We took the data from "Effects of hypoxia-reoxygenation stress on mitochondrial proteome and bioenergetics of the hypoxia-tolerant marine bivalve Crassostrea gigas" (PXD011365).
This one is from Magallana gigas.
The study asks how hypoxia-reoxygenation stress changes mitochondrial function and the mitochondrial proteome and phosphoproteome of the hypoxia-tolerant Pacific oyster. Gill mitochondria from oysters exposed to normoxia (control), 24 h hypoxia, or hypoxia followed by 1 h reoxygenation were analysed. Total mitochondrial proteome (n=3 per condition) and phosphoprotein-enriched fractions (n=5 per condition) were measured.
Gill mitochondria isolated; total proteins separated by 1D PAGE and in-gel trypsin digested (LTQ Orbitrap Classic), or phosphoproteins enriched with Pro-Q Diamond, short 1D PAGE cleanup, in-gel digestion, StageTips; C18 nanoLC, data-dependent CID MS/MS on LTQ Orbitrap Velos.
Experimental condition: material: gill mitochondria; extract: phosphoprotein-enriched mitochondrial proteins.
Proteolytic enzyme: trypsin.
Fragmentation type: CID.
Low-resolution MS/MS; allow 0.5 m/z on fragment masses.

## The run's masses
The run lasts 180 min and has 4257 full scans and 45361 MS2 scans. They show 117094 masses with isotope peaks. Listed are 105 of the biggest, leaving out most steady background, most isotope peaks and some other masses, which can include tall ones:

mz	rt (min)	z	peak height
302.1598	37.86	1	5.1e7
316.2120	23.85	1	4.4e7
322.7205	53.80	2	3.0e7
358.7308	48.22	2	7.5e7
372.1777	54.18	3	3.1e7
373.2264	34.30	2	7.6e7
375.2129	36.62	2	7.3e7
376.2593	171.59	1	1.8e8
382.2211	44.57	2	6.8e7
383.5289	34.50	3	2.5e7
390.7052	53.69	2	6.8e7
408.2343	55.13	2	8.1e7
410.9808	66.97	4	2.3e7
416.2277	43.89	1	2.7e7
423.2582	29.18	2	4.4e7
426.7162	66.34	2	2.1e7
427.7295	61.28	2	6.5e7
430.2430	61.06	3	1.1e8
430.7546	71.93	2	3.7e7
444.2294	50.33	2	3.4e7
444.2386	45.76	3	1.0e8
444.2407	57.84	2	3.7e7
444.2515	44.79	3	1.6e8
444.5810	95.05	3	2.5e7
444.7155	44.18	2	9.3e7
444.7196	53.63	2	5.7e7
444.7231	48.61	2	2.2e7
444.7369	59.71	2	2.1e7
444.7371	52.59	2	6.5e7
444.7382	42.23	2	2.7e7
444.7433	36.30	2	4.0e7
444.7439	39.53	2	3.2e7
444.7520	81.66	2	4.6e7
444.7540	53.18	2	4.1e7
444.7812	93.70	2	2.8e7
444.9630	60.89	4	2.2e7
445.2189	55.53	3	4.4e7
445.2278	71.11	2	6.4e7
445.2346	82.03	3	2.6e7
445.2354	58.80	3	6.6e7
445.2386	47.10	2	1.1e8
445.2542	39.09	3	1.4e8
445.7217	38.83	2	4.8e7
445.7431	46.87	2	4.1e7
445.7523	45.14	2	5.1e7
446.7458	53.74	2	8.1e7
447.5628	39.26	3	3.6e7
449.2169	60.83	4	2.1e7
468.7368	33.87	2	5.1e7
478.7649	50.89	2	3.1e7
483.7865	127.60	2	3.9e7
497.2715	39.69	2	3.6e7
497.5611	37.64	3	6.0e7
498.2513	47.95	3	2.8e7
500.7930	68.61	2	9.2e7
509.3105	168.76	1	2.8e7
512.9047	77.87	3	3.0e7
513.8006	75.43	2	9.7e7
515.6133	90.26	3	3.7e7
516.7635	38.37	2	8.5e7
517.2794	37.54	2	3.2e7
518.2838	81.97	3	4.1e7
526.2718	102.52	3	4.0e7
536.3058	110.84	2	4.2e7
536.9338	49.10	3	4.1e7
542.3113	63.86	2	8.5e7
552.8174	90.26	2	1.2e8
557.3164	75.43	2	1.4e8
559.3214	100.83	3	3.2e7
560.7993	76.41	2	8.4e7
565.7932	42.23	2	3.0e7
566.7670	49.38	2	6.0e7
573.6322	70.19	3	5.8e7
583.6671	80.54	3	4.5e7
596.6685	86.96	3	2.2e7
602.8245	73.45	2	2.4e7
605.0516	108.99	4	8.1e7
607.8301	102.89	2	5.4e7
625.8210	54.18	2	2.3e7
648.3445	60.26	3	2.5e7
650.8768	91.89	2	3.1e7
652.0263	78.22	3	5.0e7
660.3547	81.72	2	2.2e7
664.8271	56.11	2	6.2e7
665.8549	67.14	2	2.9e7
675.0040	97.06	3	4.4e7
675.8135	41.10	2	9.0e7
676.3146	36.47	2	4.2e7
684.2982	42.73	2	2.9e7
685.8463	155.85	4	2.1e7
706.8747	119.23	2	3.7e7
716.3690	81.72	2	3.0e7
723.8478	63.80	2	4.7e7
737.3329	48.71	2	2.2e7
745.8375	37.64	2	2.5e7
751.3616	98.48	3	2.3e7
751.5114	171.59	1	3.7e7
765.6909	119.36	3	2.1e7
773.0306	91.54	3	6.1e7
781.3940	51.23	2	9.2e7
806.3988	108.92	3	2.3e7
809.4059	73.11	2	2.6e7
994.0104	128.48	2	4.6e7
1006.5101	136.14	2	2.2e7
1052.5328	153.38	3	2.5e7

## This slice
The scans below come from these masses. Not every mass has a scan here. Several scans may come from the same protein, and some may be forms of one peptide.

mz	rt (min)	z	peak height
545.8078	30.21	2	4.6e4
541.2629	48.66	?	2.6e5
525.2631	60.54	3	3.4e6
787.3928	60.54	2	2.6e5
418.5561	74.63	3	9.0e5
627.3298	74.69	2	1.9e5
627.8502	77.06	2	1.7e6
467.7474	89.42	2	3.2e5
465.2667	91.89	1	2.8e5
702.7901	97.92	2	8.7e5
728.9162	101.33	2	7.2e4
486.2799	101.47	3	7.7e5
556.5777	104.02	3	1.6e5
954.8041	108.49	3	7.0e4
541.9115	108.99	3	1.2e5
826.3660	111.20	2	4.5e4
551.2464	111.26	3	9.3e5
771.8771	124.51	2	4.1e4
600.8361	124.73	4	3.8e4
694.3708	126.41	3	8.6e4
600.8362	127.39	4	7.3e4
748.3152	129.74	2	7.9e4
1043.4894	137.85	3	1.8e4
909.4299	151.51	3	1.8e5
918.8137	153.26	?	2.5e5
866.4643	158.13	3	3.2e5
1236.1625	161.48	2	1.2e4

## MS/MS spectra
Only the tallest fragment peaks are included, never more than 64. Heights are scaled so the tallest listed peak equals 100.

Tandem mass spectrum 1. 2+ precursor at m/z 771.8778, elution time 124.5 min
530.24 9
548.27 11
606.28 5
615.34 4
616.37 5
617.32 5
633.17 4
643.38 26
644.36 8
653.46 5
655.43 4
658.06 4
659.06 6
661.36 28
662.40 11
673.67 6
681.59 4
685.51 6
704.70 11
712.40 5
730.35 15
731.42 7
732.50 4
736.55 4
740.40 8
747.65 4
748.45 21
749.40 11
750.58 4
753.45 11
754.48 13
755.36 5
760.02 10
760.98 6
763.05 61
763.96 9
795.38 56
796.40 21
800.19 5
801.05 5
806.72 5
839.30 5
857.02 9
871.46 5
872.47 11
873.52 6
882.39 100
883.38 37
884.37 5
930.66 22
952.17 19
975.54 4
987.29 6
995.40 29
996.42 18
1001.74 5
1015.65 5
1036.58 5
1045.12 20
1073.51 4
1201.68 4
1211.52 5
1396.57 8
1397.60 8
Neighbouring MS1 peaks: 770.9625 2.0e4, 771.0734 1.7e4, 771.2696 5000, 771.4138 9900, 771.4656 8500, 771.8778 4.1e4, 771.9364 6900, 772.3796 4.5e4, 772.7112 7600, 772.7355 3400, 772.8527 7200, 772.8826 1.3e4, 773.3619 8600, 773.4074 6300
Candidates:
1. ATFDLLSPDC[+57.0215]LYK (almost certain, 99%)
Source protein: a variant or close relative of Heat shock 70 kDa protein 12B (A0A8W8L1B7, Magallana gigas)
Explained peaks: 795.38 [y_6]; 882.39 [y_7]; 995.40 [y_8]; 736.55 [y_12(2+)]; 548.27 [b_5]; 661.36 [b_6]; 748.45 [b_7]; 1396.57 [b_12]; 530.24 [b_5-18]; 643.38 [b_6-18]; 730.35 [b_7-18]; 763.05 [p-18(2+)]; 644.36 [b_6-18 iso1]; 662.40 [b_6 iso1]; 731.42 [b_7-18 iso1]; 749.40 [b_7 iso1]; 796.40 [y_6 iso1]; 883.38 [y_7 iso1]; 996.42 [y_8 iso1]; 1397.60 [b_12 iso1]

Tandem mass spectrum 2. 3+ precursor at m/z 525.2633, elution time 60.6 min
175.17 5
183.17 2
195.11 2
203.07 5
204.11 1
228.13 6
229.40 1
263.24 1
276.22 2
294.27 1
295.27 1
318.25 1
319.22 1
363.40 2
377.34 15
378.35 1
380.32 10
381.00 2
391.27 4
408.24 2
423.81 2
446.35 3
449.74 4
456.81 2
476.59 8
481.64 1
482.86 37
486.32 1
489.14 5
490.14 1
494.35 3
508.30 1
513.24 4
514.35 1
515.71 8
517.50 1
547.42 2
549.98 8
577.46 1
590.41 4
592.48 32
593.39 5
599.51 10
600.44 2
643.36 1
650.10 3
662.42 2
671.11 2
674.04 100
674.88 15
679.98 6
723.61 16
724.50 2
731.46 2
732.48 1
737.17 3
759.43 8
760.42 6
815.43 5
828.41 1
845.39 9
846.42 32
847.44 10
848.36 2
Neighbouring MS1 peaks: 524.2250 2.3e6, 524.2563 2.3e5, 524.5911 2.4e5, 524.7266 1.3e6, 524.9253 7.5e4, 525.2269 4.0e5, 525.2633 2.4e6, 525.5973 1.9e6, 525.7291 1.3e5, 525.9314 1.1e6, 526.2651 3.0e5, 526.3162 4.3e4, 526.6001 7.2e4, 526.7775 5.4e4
Candidates:
1. GAVYMGHVPDAVTTR (almost certain, 99%)
Source protein: Heat shock 70 kDa protein 12B (A0A8W8L1B7, Magallana gigas)
Explained peaks: 175.17 [y_1]; 377.34 [y_3]; 662.42 [y_6]; 759.43 [y_7]; 380.32 [y_7(2+)]; 592.48 [y_11(2+)]; 674.04 [y_12(2+)]; 723.61 [y_13(2+)]; 482.86 [y_13(3+)]; 228.13 [b_3]; 391.27 [b_4]; 815.43 [b_8]; 456.81 [b_9(2+)]; 549.98 [b_11(2+)]; 599.51 [b_12(2+)]; 650.10 [b_13(2+)]; 590.41 [b_12-18(2+)]; 378.35 [y_3 iso1]

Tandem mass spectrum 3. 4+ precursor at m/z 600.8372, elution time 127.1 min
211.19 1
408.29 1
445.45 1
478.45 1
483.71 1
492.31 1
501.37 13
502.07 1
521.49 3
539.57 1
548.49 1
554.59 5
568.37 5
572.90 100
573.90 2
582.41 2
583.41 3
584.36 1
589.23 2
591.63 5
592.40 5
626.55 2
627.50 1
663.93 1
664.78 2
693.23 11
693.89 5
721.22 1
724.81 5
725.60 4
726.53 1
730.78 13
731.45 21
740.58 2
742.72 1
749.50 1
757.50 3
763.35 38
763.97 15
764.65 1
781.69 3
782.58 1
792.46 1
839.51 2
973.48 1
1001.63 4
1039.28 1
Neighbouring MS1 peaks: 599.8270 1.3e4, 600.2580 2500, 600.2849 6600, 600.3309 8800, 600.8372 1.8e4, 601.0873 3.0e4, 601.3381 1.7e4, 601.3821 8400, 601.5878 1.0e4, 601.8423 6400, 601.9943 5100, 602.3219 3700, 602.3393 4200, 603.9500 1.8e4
Candidates:
1. IPLSLSEVLDDKKGIAEAISSSK (almost certain, 99%)
Source protein: Heat shock 70 kDa protein 12B (A0A8W8L1B7, Magallana gigas)
Explained peaks: 592.40 [y_6]; 781.69 [y_15(2+)]; 554.59 [y_16(3+)]; 693.23 [y_20(3+)]; 730.78 [y_21(3+)]; 763.35 [y_22(3+)]

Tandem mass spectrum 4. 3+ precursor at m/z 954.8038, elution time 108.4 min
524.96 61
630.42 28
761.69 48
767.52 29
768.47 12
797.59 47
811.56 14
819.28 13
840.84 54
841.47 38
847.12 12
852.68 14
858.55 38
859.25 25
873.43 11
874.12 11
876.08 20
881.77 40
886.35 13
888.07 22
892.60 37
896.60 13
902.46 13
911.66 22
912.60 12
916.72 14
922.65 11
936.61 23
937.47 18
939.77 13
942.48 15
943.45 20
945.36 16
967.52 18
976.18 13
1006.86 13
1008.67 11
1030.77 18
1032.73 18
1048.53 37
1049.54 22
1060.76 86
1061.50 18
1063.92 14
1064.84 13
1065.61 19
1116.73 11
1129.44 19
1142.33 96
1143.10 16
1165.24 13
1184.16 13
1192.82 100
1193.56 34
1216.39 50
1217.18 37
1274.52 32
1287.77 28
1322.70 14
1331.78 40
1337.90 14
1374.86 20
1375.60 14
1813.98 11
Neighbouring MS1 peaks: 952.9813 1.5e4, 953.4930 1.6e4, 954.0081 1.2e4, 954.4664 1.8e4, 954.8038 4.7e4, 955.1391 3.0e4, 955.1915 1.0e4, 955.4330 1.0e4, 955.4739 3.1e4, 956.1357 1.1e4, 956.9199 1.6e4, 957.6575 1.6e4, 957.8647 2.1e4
Candidates: not identified

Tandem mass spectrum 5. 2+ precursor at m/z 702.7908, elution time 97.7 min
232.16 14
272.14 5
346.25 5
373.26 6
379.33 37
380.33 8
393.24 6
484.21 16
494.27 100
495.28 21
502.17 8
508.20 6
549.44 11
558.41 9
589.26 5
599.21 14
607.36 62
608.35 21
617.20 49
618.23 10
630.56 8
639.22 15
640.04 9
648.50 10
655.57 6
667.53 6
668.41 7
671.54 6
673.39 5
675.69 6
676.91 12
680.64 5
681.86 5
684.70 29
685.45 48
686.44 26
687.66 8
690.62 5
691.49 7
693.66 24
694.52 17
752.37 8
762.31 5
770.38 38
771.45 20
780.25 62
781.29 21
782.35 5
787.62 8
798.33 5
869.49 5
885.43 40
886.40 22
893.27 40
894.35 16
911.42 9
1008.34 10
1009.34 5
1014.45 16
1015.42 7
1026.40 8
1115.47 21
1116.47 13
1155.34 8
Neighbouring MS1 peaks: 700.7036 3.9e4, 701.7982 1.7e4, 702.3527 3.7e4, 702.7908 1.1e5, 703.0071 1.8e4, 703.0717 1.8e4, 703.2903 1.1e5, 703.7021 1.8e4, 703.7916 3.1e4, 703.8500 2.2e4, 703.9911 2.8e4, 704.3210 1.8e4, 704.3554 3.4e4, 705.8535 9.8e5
Candidates:
1. EC[+57.0215]TEDYLDFGR (almost certain, 99%)
Source protein: Heat shock 70 kDa protein 12B (A0A8W8L1B7, Magallana gigas)
Explained peaks: 232.16 [y_2]; 379.33 [y_3]; 494.27 [y_4]; 607.36 [y_5]; 770.38 [y_6]; 885.43 [y_7]; 1014.45 [y_8]; 1115.47 [y_9]; 558.41 [y_9(2+)]; 798.33 [b_6]; 911.42 [b_7]; 1026.40 [b_8]; 589.26 [y_5-18]; 752.37 [y_6-18]; 549.44 [y_9-18(2+)]; 272.14 [b_2-18]; 373.26 [b_3-18]; 502.17 [b_4-18]; 617.20 [b_5-18]; 780.25 [b_6-18]; 893.27 [b_7-18]; 1008.34 [b_8-18]; 693.66 [p-18(2+)]; 380.33 [y_3 iso1]; 495.28 [y_4 iso1]; 608.35 [y_5 iso1]; 618.23 [b_5-18 iso1]; 771.45 [y_6 iso1]; 781.29 [b_6-18 iso1]; 886.40 [y_7 iso1]; 894.35 [b_7-18 iso1]; 1009.34 [b_8-18 iso1]; 1015.42 [y_8 iso1]; 1116.47 [y_9 iso1]

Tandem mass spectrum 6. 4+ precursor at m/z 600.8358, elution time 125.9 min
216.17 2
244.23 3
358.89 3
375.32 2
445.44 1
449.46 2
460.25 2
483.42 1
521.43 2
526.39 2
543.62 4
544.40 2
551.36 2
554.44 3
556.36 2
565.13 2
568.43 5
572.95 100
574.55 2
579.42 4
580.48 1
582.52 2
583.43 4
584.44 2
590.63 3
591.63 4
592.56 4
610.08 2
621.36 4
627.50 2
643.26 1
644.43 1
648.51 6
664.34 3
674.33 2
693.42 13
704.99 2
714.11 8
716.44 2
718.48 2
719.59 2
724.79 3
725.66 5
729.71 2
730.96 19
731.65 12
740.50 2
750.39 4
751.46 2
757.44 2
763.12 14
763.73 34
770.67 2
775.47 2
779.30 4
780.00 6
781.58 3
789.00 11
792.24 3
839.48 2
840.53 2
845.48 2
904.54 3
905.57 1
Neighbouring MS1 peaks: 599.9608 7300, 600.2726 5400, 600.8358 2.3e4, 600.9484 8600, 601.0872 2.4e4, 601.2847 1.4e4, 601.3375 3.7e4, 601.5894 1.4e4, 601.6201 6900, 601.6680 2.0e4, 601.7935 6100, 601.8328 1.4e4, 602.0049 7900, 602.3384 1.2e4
Same precursor as scan 3. Recurring here: that scan's y_15(2+), y_20(3+), y_21(3+) and y_22(3+).
Candidates:
1. IPLSLSEVLDDKKGIAEAISSSK (almost certain, 99%)
Source protein: Heat shock 70 kDa protein 12B (A0A8W8L1B7, Magallana gigas)
Explained peaks: 781.58 [y_15(2+)]; 693.42 [y_20(3+)]; 730.96 [y_21(3+)]; 763.12 [y_22(3+)]; 216.17 [y_2-18]; 775.47 [y_8-17]

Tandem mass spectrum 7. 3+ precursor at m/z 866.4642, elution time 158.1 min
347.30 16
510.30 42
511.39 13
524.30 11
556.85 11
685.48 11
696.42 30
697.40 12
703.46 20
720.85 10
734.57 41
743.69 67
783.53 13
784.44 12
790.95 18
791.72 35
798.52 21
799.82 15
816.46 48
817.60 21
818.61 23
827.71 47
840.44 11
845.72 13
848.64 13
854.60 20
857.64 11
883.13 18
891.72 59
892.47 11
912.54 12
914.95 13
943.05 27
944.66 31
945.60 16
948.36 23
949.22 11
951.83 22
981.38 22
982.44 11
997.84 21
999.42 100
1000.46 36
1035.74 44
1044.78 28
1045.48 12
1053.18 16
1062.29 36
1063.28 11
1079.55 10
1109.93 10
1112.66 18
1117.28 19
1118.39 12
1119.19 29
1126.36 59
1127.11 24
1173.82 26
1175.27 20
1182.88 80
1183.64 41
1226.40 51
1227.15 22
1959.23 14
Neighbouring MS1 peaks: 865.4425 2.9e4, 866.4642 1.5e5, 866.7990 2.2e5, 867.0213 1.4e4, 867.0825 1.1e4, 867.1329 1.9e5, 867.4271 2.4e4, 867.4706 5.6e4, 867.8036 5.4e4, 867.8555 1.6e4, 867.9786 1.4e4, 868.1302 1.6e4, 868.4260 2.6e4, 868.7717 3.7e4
Candidates:
1. TFILEVLKPVEDTLEC[+71.0371]SVYLSK (more likely than not, 75%)
Source protein: Heat shock 70 kDa protein 12B (A0A8W8L1B7, Magallana gigas), if the peptide is right
Explained peaks: 347.30 [y_3]; 510.30 [y_4]; 696.42 [y_6]; 999.42 [y_8]; 1112.66 [y_9]; 556.85 [y_9(2+)]; 827.71 [y_14(2+)]; 891.72 [y_15(2+)]; 948.36 [y_16(2+)]; 997.84 [y_17(2+)]; 1062.29 [y_18(2+)]; 1175.27 [y_20(2+)]; 703.46 [b_6]; 816.46 [b_7]; 944.66 [b_8]; 743.69 [b_13(2+)]; 799.82 [b_14(2+)]; 951.83 [b_16(2+)]; 1044.78 [b_18(2+)]; 1126.36 [b_19(2+)]; 1182.88 [b_20(2+)]; 1226.40 [b_21(2+)]; 818.61 [y_14-18(2+)]; 1053.18 [y_18-18(2+)]; 685.48 [b_6-18]; 798.52 [b_7-18]; 734.57 [b_13-18(2+)]; 790.95 [b_14-18(2+)]; 1035.74 [b_18-18(2+)]; 1117.28 [b_19-18(2+)]; 1173.82 [b_20-18(2+)]; 511.39 [y_4 iso1]; 697.40 [y_6 iso1]; 817.60 [b_7 iso1]; 945.60 [b_8 iso1]; 1000.46 [y_8 iso1]

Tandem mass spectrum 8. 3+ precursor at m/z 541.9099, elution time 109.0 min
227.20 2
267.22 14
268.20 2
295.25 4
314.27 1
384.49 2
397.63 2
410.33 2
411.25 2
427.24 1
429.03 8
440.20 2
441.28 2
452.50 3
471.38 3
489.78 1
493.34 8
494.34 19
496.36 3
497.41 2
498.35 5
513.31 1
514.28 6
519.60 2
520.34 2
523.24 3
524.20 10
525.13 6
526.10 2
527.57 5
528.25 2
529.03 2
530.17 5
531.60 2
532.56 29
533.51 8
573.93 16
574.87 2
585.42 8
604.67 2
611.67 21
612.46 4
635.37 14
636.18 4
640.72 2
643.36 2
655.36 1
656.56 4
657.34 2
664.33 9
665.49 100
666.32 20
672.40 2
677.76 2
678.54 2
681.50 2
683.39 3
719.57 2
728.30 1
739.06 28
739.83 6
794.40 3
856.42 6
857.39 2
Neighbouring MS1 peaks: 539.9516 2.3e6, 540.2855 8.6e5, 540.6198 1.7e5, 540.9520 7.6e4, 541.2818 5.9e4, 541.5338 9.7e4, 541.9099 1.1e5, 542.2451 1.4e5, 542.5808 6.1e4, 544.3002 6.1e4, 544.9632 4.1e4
Candidates:
1. FFC[+57.0215]DLFGEDSMKK (almost certain, 99%)
Source protein: Heat shock 70 kDa protein 12B (A0A8W8L1B7, Magallana gigas)
Explained peaks: 493.34 [y_4]; 794.40 [y_7]; 471.38 [y_8(2+)]; 585.42 [y_10(2+)]; 665.49 [y_11(2+)]; 739.06 [y_12(2+)]; 295.25 [b_2]; 683.39 [b_5]; 267.22 [a_2]

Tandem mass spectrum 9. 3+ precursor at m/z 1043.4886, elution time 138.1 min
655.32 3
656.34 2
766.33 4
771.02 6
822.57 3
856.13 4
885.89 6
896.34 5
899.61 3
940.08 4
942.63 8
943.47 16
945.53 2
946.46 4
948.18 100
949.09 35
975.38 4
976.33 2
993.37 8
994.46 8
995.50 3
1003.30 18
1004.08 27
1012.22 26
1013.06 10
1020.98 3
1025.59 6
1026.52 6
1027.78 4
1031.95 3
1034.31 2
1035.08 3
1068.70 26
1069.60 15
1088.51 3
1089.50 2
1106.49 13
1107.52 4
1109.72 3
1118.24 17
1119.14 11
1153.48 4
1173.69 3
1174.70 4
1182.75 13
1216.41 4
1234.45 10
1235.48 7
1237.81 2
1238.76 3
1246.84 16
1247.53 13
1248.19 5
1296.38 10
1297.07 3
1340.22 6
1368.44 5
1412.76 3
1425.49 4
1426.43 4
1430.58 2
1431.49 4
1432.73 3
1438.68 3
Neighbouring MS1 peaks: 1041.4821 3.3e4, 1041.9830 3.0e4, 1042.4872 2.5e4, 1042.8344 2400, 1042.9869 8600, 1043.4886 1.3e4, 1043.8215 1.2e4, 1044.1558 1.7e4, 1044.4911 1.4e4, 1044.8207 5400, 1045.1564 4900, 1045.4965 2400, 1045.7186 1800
Candidates:
1. DYDGSVEQVIQPSGIDWGGTKVDDAYWK (almost certain, 99%)
Source protein: Heat shock 70 kDa protein 12B (A0A8W8L1B7, Magallana gigas)
Explained peaks: 896.34 [y_7]; 856.13 [y_15(2+)]; 899.61 [y_16(2+)]; 948.18 [y_17(2+)]; 1012.22 [y_18(2+)]; 1068.70 [y_19(2+)]; 1118.24 [y_20(2+)]; 1246.84 [y_22(2+)]; 1296.38 [y_23(2+)]; 766.33 [b_7]; 993.37 [b_9]; 1106.49 [b_10]; 1234.45 [b_11]; 975.38 [b_9-18]; 1088.51 [b_10-18]; 1003.30 [y_18-18(2+) or y_18-17(2+)]; 1235.48 [b_11 iso1]

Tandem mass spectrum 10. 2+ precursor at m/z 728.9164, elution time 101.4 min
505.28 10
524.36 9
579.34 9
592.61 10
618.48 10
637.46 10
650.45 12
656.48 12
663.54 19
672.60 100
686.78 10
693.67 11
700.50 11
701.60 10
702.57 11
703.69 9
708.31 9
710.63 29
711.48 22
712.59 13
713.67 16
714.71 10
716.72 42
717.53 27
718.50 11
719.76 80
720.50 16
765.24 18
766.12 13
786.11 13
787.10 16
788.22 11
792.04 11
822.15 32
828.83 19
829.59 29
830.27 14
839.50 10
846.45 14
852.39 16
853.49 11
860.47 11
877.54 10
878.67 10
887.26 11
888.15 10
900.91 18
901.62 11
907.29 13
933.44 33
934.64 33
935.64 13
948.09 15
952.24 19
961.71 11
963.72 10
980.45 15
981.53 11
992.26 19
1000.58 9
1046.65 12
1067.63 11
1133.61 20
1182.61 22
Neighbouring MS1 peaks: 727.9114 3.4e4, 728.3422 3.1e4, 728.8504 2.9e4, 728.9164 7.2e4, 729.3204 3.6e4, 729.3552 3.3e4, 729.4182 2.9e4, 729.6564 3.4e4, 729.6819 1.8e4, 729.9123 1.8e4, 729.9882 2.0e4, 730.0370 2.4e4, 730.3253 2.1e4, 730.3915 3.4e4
Candidates:
1. IPLSLSEVLDDKK (almost certain, 99%)
Source protein: Heat shock 70 kDa protein 12B (A0A8W8L1B7, Magallana gigas)
Explained peaks: 505.28 [y_4]; 618.48 [y_5]; 846.45 [y_7]; 933.44 [y_8]; 1046.65 [y_9]; 1133.61 [y_10]; 672.60 [y_12(2+)]; 524.36 [b_5]; 839.50 [b_8]; 1067.63 [b_10]; 1182.61 [b_11]; 719.76 [p-18(2+)]

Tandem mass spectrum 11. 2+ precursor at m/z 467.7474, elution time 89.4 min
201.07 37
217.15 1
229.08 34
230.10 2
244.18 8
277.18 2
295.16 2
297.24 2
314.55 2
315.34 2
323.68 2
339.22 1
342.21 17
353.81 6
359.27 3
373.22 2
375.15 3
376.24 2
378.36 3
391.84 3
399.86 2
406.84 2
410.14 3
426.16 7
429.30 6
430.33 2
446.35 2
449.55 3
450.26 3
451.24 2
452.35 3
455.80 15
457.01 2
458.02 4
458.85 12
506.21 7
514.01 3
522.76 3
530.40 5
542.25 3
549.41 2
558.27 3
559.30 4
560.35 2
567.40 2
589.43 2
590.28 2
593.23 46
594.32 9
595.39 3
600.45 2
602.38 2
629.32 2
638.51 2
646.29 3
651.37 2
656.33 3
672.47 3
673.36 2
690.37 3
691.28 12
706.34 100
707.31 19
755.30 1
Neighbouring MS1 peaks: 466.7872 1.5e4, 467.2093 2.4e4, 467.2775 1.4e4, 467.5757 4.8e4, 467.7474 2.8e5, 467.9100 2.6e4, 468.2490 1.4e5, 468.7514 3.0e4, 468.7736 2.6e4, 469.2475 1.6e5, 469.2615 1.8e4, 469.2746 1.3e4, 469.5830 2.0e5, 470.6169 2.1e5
Candidates:
1. DIISFDPK (almost certain, 99%)
Source protein: a variant or close relative of Heat shock 70 kDa protein 12B (A0A8W8L1B7, Magallana gigas)
Explained peaks: 244.18 [y_2]; 359.27 [y_3]; 506.21 [y_4]; 593.23 [y_5]; 706.34 [y_6]; 229.08 [b_2]; 342.21 [b_3]; 429.30 [b_4]; 691.28 [b_6]; 558.27 [b_5-18]; 201.07 [a_2]; 458.85 [p-18(2+)]; 430.33 [b_4 iso1]; 594.32 [y_5 iso1]; 707.31 [y_6 iso1]

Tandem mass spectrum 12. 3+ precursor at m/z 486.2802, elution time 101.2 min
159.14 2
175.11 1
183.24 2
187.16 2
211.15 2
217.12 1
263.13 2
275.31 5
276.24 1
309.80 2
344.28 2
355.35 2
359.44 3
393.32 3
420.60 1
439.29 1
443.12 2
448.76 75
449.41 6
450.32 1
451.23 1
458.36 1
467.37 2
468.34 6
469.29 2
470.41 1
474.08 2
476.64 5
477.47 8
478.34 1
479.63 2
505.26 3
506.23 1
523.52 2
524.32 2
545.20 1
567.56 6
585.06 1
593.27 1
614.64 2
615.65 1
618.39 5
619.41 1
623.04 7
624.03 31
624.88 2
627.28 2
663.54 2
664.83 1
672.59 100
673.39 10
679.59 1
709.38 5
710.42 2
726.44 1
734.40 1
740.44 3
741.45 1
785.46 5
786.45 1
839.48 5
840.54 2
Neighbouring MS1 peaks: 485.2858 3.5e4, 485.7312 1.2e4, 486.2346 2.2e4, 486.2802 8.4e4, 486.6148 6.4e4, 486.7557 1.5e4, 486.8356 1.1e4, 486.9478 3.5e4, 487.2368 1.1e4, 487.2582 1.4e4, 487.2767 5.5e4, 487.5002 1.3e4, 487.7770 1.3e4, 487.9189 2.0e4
The same neutral mass as scan 10, in a different charge state and at about the same time. Recurring here: scan 10's b_8, y_4, y_5 and y_12(2+).
Candidates:
1. IPLSLSEVLDDKK (almost certain, 99%)
Source protein: Heat shock 70 kDa protein 12B (A0A8W8L1B7, Magallana gigas)
Explained peaks: 275.31 [y_2]; 505.26 [y_4]; 618.39 [y_5]; 359.44 [y_6(2+)]; 567.56 [y_10(2+)]; 624.03 [y_11(2+)]; 672.59 [y_12(2+)]; 448.76 [y_12(3+)]; 740.44 [b_7]; 839.48 [b_8]; 393.32 [b_4-18]; 506.23 [y_4 iso1]; 619.41 [y_5 iso1]; 741.45 [b_7 iso1]; 840.54 [b_8 iso1]

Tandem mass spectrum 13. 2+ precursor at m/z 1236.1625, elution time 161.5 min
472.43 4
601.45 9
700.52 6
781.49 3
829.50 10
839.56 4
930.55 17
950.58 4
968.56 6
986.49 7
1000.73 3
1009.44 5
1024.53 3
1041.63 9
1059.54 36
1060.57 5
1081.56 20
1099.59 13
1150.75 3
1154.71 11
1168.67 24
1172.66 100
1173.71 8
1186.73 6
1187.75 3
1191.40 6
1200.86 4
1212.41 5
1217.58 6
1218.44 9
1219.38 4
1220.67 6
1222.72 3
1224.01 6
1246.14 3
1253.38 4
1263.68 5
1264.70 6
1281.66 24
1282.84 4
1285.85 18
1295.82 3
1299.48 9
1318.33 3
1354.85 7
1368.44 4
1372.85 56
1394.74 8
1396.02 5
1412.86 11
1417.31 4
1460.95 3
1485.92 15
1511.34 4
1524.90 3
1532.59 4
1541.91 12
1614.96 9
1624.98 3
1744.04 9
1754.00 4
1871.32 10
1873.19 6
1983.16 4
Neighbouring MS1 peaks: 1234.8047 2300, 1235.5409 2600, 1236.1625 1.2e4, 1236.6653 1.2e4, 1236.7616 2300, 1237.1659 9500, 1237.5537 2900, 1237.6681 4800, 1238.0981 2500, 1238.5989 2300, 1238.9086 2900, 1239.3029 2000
Candidates:
1. GTVIDIEEEISILETEVEILAR (almost certain, 99%)
Source protein: Heat shock 70 kDa protein 12B (A0A8W8L1B7, Magallana gigas)
Explained peaks: 472.43 [y_4]; 601.45 [y_5]; 700.52 [y_6]; 829.50 [y_7]; 930.55 [y_8]; 1059.54 [y_9]; 1172.66 [y_10]; 1285.85 [y_11]; 1372.85 [y_12]; 1485.92 [y_13]; 1614.96 [y_14]; 1744.04 [y_15]; 1873.19 [y_16]; 986.49 [b_9]; 1099.59 [b_10]; 1186.73 [b_11]; 1412.86 [b_13]; 1541.91 [b_14]; 1041.63 [y_9-18]; 1154.71 [y_10-18]; 1354.85 [y_12-18]; 839.56 [b_8-18]; 968.56 [b_9-18]; 1081.56 [b_10-18]; 1168.67 [b_11-18]; 1281.66 [b_12-18]; 1394.74 [b_13-18]; 1624.98 [b_15-18]; 1754.00 [b_16-18]; 1060.57 [y_9 iso1]; 1173.71 [y_10 iso1]; 1187.75 [b_11 iso1]; 1282.84 [b_12-18 iso1]

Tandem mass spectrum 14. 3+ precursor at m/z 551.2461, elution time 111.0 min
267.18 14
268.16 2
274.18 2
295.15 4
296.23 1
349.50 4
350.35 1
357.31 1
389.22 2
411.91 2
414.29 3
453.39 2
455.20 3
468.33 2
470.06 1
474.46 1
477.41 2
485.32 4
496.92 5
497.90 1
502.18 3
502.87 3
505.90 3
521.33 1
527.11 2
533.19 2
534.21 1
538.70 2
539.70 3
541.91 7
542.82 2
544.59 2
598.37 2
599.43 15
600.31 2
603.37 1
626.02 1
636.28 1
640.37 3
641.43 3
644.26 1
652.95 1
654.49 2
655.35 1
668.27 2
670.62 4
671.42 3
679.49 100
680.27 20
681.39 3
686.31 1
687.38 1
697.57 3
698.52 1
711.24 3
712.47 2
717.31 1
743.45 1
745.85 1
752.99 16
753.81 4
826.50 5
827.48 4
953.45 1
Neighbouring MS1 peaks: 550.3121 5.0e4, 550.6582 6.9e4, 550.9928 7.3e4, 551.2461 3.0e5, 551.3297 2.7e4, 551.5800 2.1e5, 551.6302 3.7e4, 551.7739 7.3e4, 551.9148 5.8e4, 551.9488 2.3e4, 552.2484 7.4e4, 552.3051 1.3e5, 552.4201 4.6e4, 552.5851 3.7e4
Candidates:
1. FFC[+57.0215]DLFGEDSMKR (almost certain, 99%)
Source protein: a variant or close relative of Heat shock 70 kDa protein 12B (A0A8W8L1B7, Magallana gigas)
Explained peaks: 485.32 [y_8(2+)]; 541.91 [y_9(2+)]; 599.43 [y_10(2+)]; 679.49 [y_11(2+)]; 752.99 [y_12(2+)]; 295.15 [b_2]; 455.20 [b_3]; 267.18 [a_2]

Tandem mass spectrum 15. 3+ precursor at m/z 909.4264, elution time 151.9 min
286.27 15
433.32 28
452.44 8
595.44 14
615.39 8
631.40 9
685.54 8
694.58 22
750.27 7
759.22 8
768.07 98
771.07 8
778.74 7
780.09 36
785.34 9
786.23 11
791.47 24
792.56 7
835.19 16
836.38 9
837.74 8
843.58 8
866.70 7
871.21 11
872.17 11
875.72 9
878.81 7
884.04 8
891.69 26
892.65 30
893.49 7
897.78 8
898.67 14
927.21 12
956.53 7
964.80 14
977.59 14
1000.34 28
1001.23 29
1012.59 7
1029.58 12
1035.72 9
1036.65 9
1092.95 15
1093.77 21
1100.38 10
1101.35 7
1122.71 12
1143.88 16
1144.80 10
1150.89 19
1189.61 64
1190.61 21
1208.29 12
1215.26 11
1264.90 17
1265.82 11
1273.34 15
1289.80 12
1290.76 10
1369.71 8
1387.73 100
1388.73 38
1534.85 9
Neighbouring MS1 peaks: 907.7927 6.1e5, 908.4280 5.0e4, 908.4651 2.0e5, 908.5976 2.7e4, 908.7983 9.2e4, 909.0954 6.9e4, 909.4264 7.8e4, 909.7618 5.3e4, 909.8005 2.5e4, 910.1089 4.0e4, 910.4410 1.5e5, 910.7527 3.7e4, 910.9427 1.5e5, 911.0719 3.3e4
Candidates:
1. VVLESEAASVYC[+57.0215]Q[+0.9840]YMYLEEDKAK (more likely than not, 75%)
Source protein: Heat shock 70 kDa protein 12B (A0A8W8L1B7, Magallana gigas), if the peptide is right
Explained peaks: 1289.80 [y_10]; 964.80 [y_15(2+)]; 1000.34 [y_16(2+)]; 1035.72 [y_17(2+)]; 1100.38 [y_18(2+)]; 1143.88 [y_19(2+)]; 1208.29 [y_20(2+)]; 1264.90 [y_21(2+)]; 843.58 [y_21(3+)]; 866.70 [b_15(2+)]; 977.59 [y_8-18]

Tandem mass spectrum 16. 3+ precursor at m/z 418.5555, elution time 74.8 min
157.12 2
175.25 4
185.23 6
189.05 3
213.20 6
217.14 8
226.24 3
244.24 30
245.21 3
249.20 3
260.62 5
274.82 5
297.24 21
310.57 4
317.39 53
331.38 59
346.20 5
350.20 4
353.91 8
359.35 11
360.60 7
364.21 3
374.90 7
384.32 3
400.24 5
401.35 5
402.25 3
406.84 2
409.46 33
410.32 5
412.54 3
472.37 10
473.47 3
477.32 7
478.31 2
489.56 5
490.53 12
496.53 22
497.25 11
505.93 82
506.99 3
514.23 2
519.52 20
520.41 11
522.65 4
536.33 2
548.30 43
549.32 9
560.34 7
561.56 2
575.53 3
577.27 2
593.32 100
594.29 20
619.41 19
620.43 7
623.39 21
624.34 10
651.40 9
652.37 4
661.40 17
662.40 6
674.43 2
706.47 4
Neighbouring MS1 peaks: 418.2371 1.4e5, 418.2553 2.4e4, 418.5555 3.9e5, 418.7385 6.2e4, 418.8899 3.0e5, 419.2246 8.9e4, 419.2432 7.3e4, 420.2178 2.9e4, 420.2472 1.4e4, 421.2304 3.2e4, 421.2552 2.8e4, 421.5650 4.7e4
Compared with scan 11, this peptide measures about 319.16 Da heavier. The peaks in common include that scan's y_2, y_3, y_5 and y_6. Shifted by that mass: scan 11's b_2 to 548.30 (b_4 here), b_3 to 661.40 (b_5 here).
Candidates:
1. YRDIISFDPK (almost certain, 99%)
Source protein: a variant or close relative of Heat shock 70 kDa protein 12B (A0A8W8L1B7, Magallana gigas)
Explained peaks: 244.24 [y_2]; 359.35 [y_3]; 593.32 [y_5]; 297.24 [y_5(2+)]; 706.47 [y_6]; 548.30 [b_4]; 661.40 [b_5]; 331.38 [b_5(2+)]; 505.93 [b_8(2+)]; 497.25 [b_8-17(2+) or b_8-18(2+)]; 549.32 [b_4 iso1]; 594.29 [y_5 iso1]; 662.40 [b_5 iso1]

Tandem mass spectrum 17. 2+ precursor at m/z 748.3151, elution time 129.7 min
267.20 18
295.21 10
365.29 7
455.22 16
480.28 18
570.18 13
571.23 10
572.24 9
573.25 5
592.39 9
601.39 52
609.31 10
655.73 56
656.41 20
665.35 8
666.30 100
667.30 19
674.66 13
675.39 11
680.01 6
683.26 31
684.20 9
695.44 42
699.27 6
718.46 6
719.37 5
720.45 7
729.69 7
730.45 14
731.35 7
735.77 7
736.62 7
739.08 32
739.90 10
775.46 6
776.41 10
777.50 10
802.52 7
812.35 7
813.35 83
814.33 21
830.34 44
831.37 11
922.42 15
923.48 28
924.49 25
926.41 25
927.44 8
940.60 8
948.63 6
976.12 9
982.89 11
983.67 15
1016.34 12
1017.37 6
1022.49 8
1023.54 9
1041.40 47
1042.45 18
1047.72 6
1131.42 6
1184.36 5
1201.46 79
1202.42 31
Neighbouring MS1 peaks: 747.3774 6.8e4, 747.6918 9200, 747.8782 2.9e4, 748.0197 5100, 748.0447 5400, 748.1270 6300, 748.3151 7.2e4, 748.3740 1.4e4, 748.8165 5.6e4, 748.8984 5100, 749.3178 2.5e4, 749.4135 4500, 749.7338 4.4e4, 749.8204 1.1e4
Against scan 8, the neutral mass is about 128.09 Da lighter. Recurring here: that scan's b_2 and b_5. Moved by the same mass, divided by the ion's charge: that scan's y_4 to 365.29 (y_3 here), y_7 to 666.30 (y_6 here), y_11(2+) to 601.39 (y_10(2+) here).
Candidates:
1. FFC[+57.0215]DLFGEDSMK (almost certain, 99%)
Source protein: Heat shock 70 kDa protein 12B (A0A8W8L1B7, Magallana gigas)
Explained peaks: 365.29 [y_3]; 480.28 [y_4]; 609.31 [y_5]; 666.30 [y_6]; 813.35 [y_7]; 926.41 [y_8]; 1041.40 [y_9]; 1201.46 [y_10]; 601.39 [y_10(2+)]; 295.21 [b_2]; 455.22 [b_3]; 570.18 [b_4]; 683.26 [b_5]; 830.34 [b_6]; 1016.34 [b_8]; 1131.42 [b_9]; 1023.54 [y_9-18]; 1184.36 [y_10-17]; 665.35 [b_5-18]; 812.35 [b_6-18]; 267.20 [a_2]; 739.08 [p-18(2+)]; 667.30 [y_6 iso1]; 684.20 [b_5 iso1]; 814.33 [y_7 iso1]; 831.37 [b_6 iso1]; 927.44 [y_8 iso1]; 1017.37 [b_8 iso1]; 1042.45 [y_9 iso1]; 1202.42 [y_10 iso1]

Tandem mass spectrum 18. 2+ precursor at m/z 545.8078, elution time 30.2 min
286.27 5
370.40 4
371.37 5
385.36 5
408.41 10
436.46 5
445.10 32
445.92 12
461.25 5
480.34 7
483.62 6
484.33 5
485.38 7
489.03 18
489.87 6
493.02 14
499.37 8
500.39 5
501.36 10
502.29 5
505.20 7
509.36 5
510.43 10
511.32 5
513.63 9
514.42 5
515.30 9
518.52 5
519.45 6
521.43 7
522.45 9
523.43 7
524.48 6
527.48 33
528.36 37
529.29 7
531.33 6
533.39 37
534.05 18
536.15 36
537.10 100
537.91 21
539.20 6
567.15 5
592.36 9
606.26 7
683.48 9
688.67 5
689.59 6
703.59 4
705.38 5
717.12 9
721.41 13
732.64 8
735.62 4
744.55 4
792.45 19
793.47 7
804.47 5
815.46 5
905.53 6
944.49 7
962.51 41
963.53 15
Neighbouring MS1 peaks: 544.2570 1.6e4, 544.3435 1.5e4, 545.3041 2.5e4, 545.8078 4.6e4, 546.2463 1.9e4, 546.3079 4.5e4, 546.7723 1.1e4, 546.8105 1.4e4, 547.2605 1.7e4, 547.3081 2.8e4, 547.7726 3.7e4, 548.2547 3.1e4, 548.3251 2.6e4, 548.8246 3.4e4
Candidates:
1. KGIAEAISSSK (almost certain, 99%)
Source protein: Heat shock 70 kDa protein 12B (A0A8W8L1B7, Magallana gigas)
Explained peaks: 408.41 [y_4]; 592.36 [y_6]; 721.41 [y_7]; 792.45 [y_8]; 905.53 [y_9]; 962.51 [y_10]; 370.40 [b_4]; 499.37 [b_5]; 683.48 [b_7]; 537.10 [p-18(2+)]; 793.47 [y_8 iso1]; 963.53 [y_10 iso1]

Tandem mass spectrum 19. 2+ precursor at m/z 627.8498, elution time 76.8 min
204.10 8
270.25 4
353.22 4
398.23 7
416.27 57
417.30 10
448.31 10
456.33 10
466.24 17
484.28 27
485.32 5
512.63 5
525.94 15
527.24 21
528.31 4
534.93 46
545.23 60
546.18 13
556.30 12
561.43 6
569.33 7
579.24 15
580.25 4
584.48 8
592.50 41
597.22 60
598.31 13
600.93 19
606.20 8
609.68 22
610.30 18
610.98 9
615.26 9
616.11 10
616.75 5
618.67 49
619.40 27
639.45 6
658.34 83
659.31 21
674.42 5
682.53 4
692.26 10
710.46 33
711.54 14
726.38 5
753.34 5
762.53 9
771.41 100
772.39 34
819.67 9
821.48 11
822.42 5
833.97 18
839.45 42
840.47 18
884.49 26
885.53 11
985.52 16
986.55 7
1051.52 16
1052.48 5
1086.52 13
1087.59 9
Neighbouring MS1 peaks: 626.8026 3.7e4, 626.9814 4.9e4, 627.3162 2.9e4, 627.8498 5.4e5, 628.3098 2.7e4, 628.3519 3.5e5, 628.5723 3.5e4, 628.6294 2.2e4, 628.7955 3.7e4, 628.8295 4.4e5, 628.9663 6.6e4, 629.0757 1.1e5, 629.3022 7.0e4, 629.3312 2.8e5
Candidates:
1. APTTLLLEPDGK (almost certain, 99%)
Source protein: Heat shock 70 kDa protein 12B (A0A8W8L1B7, Magallana gigas)
Explained peaks: 204.10 [y_2]; 416.27 [y_4]; 545.23 [y_5]; 658.34 [y_6]; 771.41 [y_7]; 884.49 [y_8]; 985.52 [y_9]; 1086.52 [y_10]; 592.50 [y_11(2+)]; 270.25 [b_3]; 484.28 [b_5]; 597.22 [b_6]; 710.46 [b_7]; 839.45 [b_8]; 1051.52 [b_10]; 398.23 [y_4-18]; 527.24 [y_5-18]; 753.34 [y_7-18]; 534.93 [y_10-18(2+)]; 353.22 [b_4-18]; 466.24 [b_5-18]; 579.24 [b_6-18]; 821.48 [b_8-18]; 456.33 [a_5]; 569.33 [a_6]; 682.53 [a_7]; 618.67 [p-18(2+)]; 417.30 [y_4 iso1]; 485.32 [b_5 iso1]; 528.31 [y_5-18 iso1]; 546.18 [y_5 iso1]; 580.25 [b_6-18 iso1]; 598.31 [b_6 iso1]; 659.31 [y_6 iso1]; 711.54 [b_7 iso1]; 772.39 [y_7 iso1]; 822.42 [b_8-18 iso1]; 840.47 [b_8 iso1]; 885.53 [y_8 iso1]; 986.55 [y_9 iso1]; 1052.48 [b_10 iso1]; 1087.59 [y_10 iso1]

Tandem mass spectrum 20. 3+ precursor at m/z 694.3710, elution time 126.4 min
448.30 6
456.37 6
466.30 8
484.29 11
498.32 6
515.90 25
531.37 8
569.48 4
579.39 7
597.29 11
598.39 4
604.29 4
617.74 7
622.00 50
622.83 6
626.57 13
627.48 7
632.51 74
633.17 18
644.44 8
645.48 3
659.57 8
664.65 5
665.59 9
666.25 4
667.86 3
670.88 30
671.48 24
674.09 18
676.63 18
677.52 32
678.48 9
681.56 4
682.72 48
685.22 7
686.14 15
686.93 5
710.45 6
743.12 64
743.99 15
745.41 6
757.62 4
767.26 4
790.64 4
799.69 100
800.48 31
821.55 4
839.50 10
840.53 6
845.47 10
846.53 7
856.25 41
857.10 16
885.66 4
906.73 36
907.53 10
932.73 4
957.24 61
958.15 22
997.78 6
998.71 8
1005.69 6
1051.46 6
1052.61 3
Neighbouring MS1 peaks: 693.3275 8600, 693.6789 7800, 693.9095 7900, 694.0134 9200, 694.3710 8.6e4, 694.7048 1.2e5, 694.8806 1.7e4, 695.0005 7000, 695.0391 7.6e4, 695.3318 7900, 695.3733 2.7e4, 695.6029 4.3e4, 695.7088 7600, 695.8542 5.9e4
Relative to scan 19, this peptide measures about 826.41 Da heavier. The peaks in common include that scan's b_5, b_6, b_7, b_8 and b_10. Shifted by that mass, divided by the ion's charge: scan 19's y_11(2+) to 1005.69 (y_18(2+) here).
Candidates:
1. APTTLLLEPDGKFAEFGFK (almost certain, 99%)
Source protein: Heat shock 70 kDa protein 12B (A0A8W8L1B7, Magallana gigas)
Explained peaks: 498.32 [y_4]; 845.47 [y_7]; 515.90 [y_9(2+)]; 622.00 [y_11(2+)]; 743.12 [y_13(2+)]; 799.69 [y_14(2+)]; 856.25 [y_15(2+)]; 906.73 [y_16(2+)]; 957.24 [y_17(2+)]; 1005.69 [y_18(2+)]; 670.88 [y_18(3+)]; 484.29 [b_5]; 597.29 [b_6]; 710.45 [b_7]; 839.50 [b_8]; 1051.46 [b_10]; 466.30 [b_5-18]; 579.39 [b_6-18]; 821.55 [b_8-18]; 598.39 [b_6 iso1]; 840.53 [b_8 iso1]; 846.53 [y_7 iso1]; 1052.61 [b_10 iso1]

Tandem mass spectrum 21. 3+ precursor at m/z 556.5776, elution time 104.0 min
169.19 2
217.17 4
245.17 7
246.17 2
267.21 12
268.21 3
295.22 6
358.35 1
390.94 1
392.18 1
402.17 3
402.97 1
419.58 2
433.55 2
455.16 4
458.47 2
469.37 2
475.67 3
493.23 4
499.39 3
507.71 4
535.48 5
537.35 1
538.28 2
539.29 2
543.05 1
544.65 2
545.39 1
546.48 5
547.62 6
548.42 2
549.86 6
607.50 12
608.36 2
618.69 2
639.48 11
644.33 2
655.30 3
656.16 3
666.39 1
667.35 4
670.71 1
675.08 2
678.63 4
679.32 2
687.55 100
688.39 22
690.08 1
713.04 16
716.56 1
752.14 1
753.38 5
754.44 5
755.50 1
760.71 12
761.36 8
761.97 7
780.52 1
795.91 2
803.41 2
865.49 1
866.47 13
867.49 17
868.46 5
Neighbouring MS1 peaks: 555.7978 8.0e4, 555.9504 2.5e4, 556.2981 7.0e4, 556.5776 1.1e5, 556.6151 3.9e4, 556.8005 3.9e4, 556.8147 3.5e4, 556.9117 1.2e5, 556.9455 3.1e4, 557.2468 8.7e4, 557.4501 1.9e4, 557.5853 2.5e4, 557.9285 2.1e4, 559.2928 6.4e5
Relative to scan 14, this peptide measures about 15.99 Da heavier. Shared peaks include that scan's b_2 and b_3. Shifted by that mass, divided by the ion's charge: that scan's y_8(2+) to 493.23, y_9(2+) to 549.86, y_10(2+) to 607.50, y_11(2+) to 687.55, y_12(2+) to 760.71.
Candidates:
1. FFC[+57.0215]DLFGEDSM[+15.9949]KR (almost certain, 99%)
Source protein: a variant or close relative of Heat shock 70 kDa protein 12B (A0A8W8L1B7, Magallana gigas)
Explained peaks: 493.23 [y_8(2+)]; 549.86 [y_9(2+)]; 607.50 [y_10(2+)]; 687.55 [y_11(2+)]; 760.71 [y_12(2+)]; 295.22 [b_2]; 455.16 [b_3]; 267.21 [a_2]

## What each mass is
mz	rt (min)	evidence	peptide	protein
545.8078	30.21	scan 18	KGIAEAISSSK	Heat shock 70 kDa protein 12B (A0A8W8L1B7)
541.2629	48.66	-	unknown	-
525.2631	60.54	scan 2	GAVYMGHVPDAVTTR	Heat shock 70 kDa protein 12B (A0A8W8L1B7)
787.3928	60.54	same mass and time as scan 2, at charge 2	GAVYMGHVPDAVTTR	Heat shock 70 kDa protein 12B (A0A8W8L1B7)
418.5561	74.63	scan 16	YRDIISFDPK	a variant or close relative of Heat shock 70 kDa protein 12B (A0A8W8L1B7)
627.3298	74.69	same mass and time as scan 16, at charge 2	YRDIISFDPK	a variant or close relative of Heat shock 70 kDa protein 12B (A0A8W8L1B7)
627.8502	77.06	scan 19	APTTLLLEPDGK	Heat shock 70 kDa protein 12B (A0A8W8L1B7)
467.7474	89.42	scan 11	DIISFDPK	a variant or close relative of Heat shock 70 kDa protein 12B (A0A8W8L1B7)
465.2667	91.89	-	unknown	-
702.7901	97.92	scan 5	EC[+57.0215]TEDYLDFGR	Heat shock 70 kDa protein 12B (A0A8W8L1B7)
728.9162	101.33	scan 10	IPLSLSEVLDDKK	Heat shock 70 kDa protein 12B (A0A8W8L1B7)
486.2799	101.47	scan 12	IPLSLSEVLDDKK	Heat shock 70 kDa protein 12B (A0A8W8L1B7)
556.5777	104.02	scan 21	FFC[+57.0215]DLFGEDSM[+15.9949]KR	a variant or close relative of Heat shock 70 kDa protein 12B (A0A8W8L1B7)
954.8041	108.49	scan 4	unknown	-
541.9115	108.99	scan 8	FFC[+57.0215]DLFGEDSMKK	Heat shock 70 kDa protein 12B (A0A8W8L1B7)
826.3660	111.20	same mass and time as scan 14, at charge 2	FFC[+57.0215]DLFGEDSMKR	a variant or close relative of Heat shock 70 kDa protein 12B (A0A8W8L1B7)
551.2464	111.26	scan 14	FFC[+57.0215]DLFGEDSMKR	a variant or close relative of Heat shock 70 kDa protein 12B (A0A8W8L1B7)
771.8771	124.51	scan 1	ATFDLLSPDC[+57.0215]LYK	a variant or close relative of Heat shock 70 kDa protein 12B (A0A8W8L1B7)
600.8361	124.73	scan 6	IPLSLSEVLDDKKGIAEAISSSK	Heat shock 70 kDa protein 12B (A0A8W8L1B7)
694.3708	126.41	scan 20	APTTLLLEPDGKFAEFGFK	Heat shock 70 kDa protein 12B (A0A8W8L1B7)
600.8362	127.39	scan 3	IPLSLSEVLDDKKGIAEAISSSK	Heat shock 70 kDa protein 12B (A0A8W8L1B7)
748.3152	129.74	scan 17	FFC[+57.0215]DLFGEDSMK	Heat shock 70 kDa protein 12B (A0A8W8L1B7)
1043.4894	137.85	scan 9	DYDGSVEQVIQPSGIDWGGTKVDDAYWK	Heat shock 70 kDa protein 12B (A0A8W8L1B7)
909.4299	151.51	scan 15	VVLESEAASVYC[+57.0215]Q[+0.9840]YMYLEEDKAK (uncertain)	Heat shock 70 kDa protein 12B (A0A8W8L1B7), if the peptide is right
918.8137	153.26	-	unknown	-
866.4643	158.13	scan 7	TFILEVLKPVEDTLEC[+71.0371]SVYLSK (uncertain)	Heat shock 70 kDa protein 12B (A0A8W8L1B7), if the peptide is right
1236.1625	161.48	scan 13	GTVIDIEEEISILETEVEILAR	Heat shock 70 kDa protein 12B (A0A8W8L1B7)

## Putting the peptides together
- Scans 1, 2, 3, 5, 6, 8, 9, 10, 11, 12, 13, 14, 16, 17, 18, 19, 20 and 21: 15 peptides of Heat shock 70 kDa protein 12B (A0A8W8L1B7, Magallana gigas) or of its close relatives. Scans 7 and 15 may belong here too.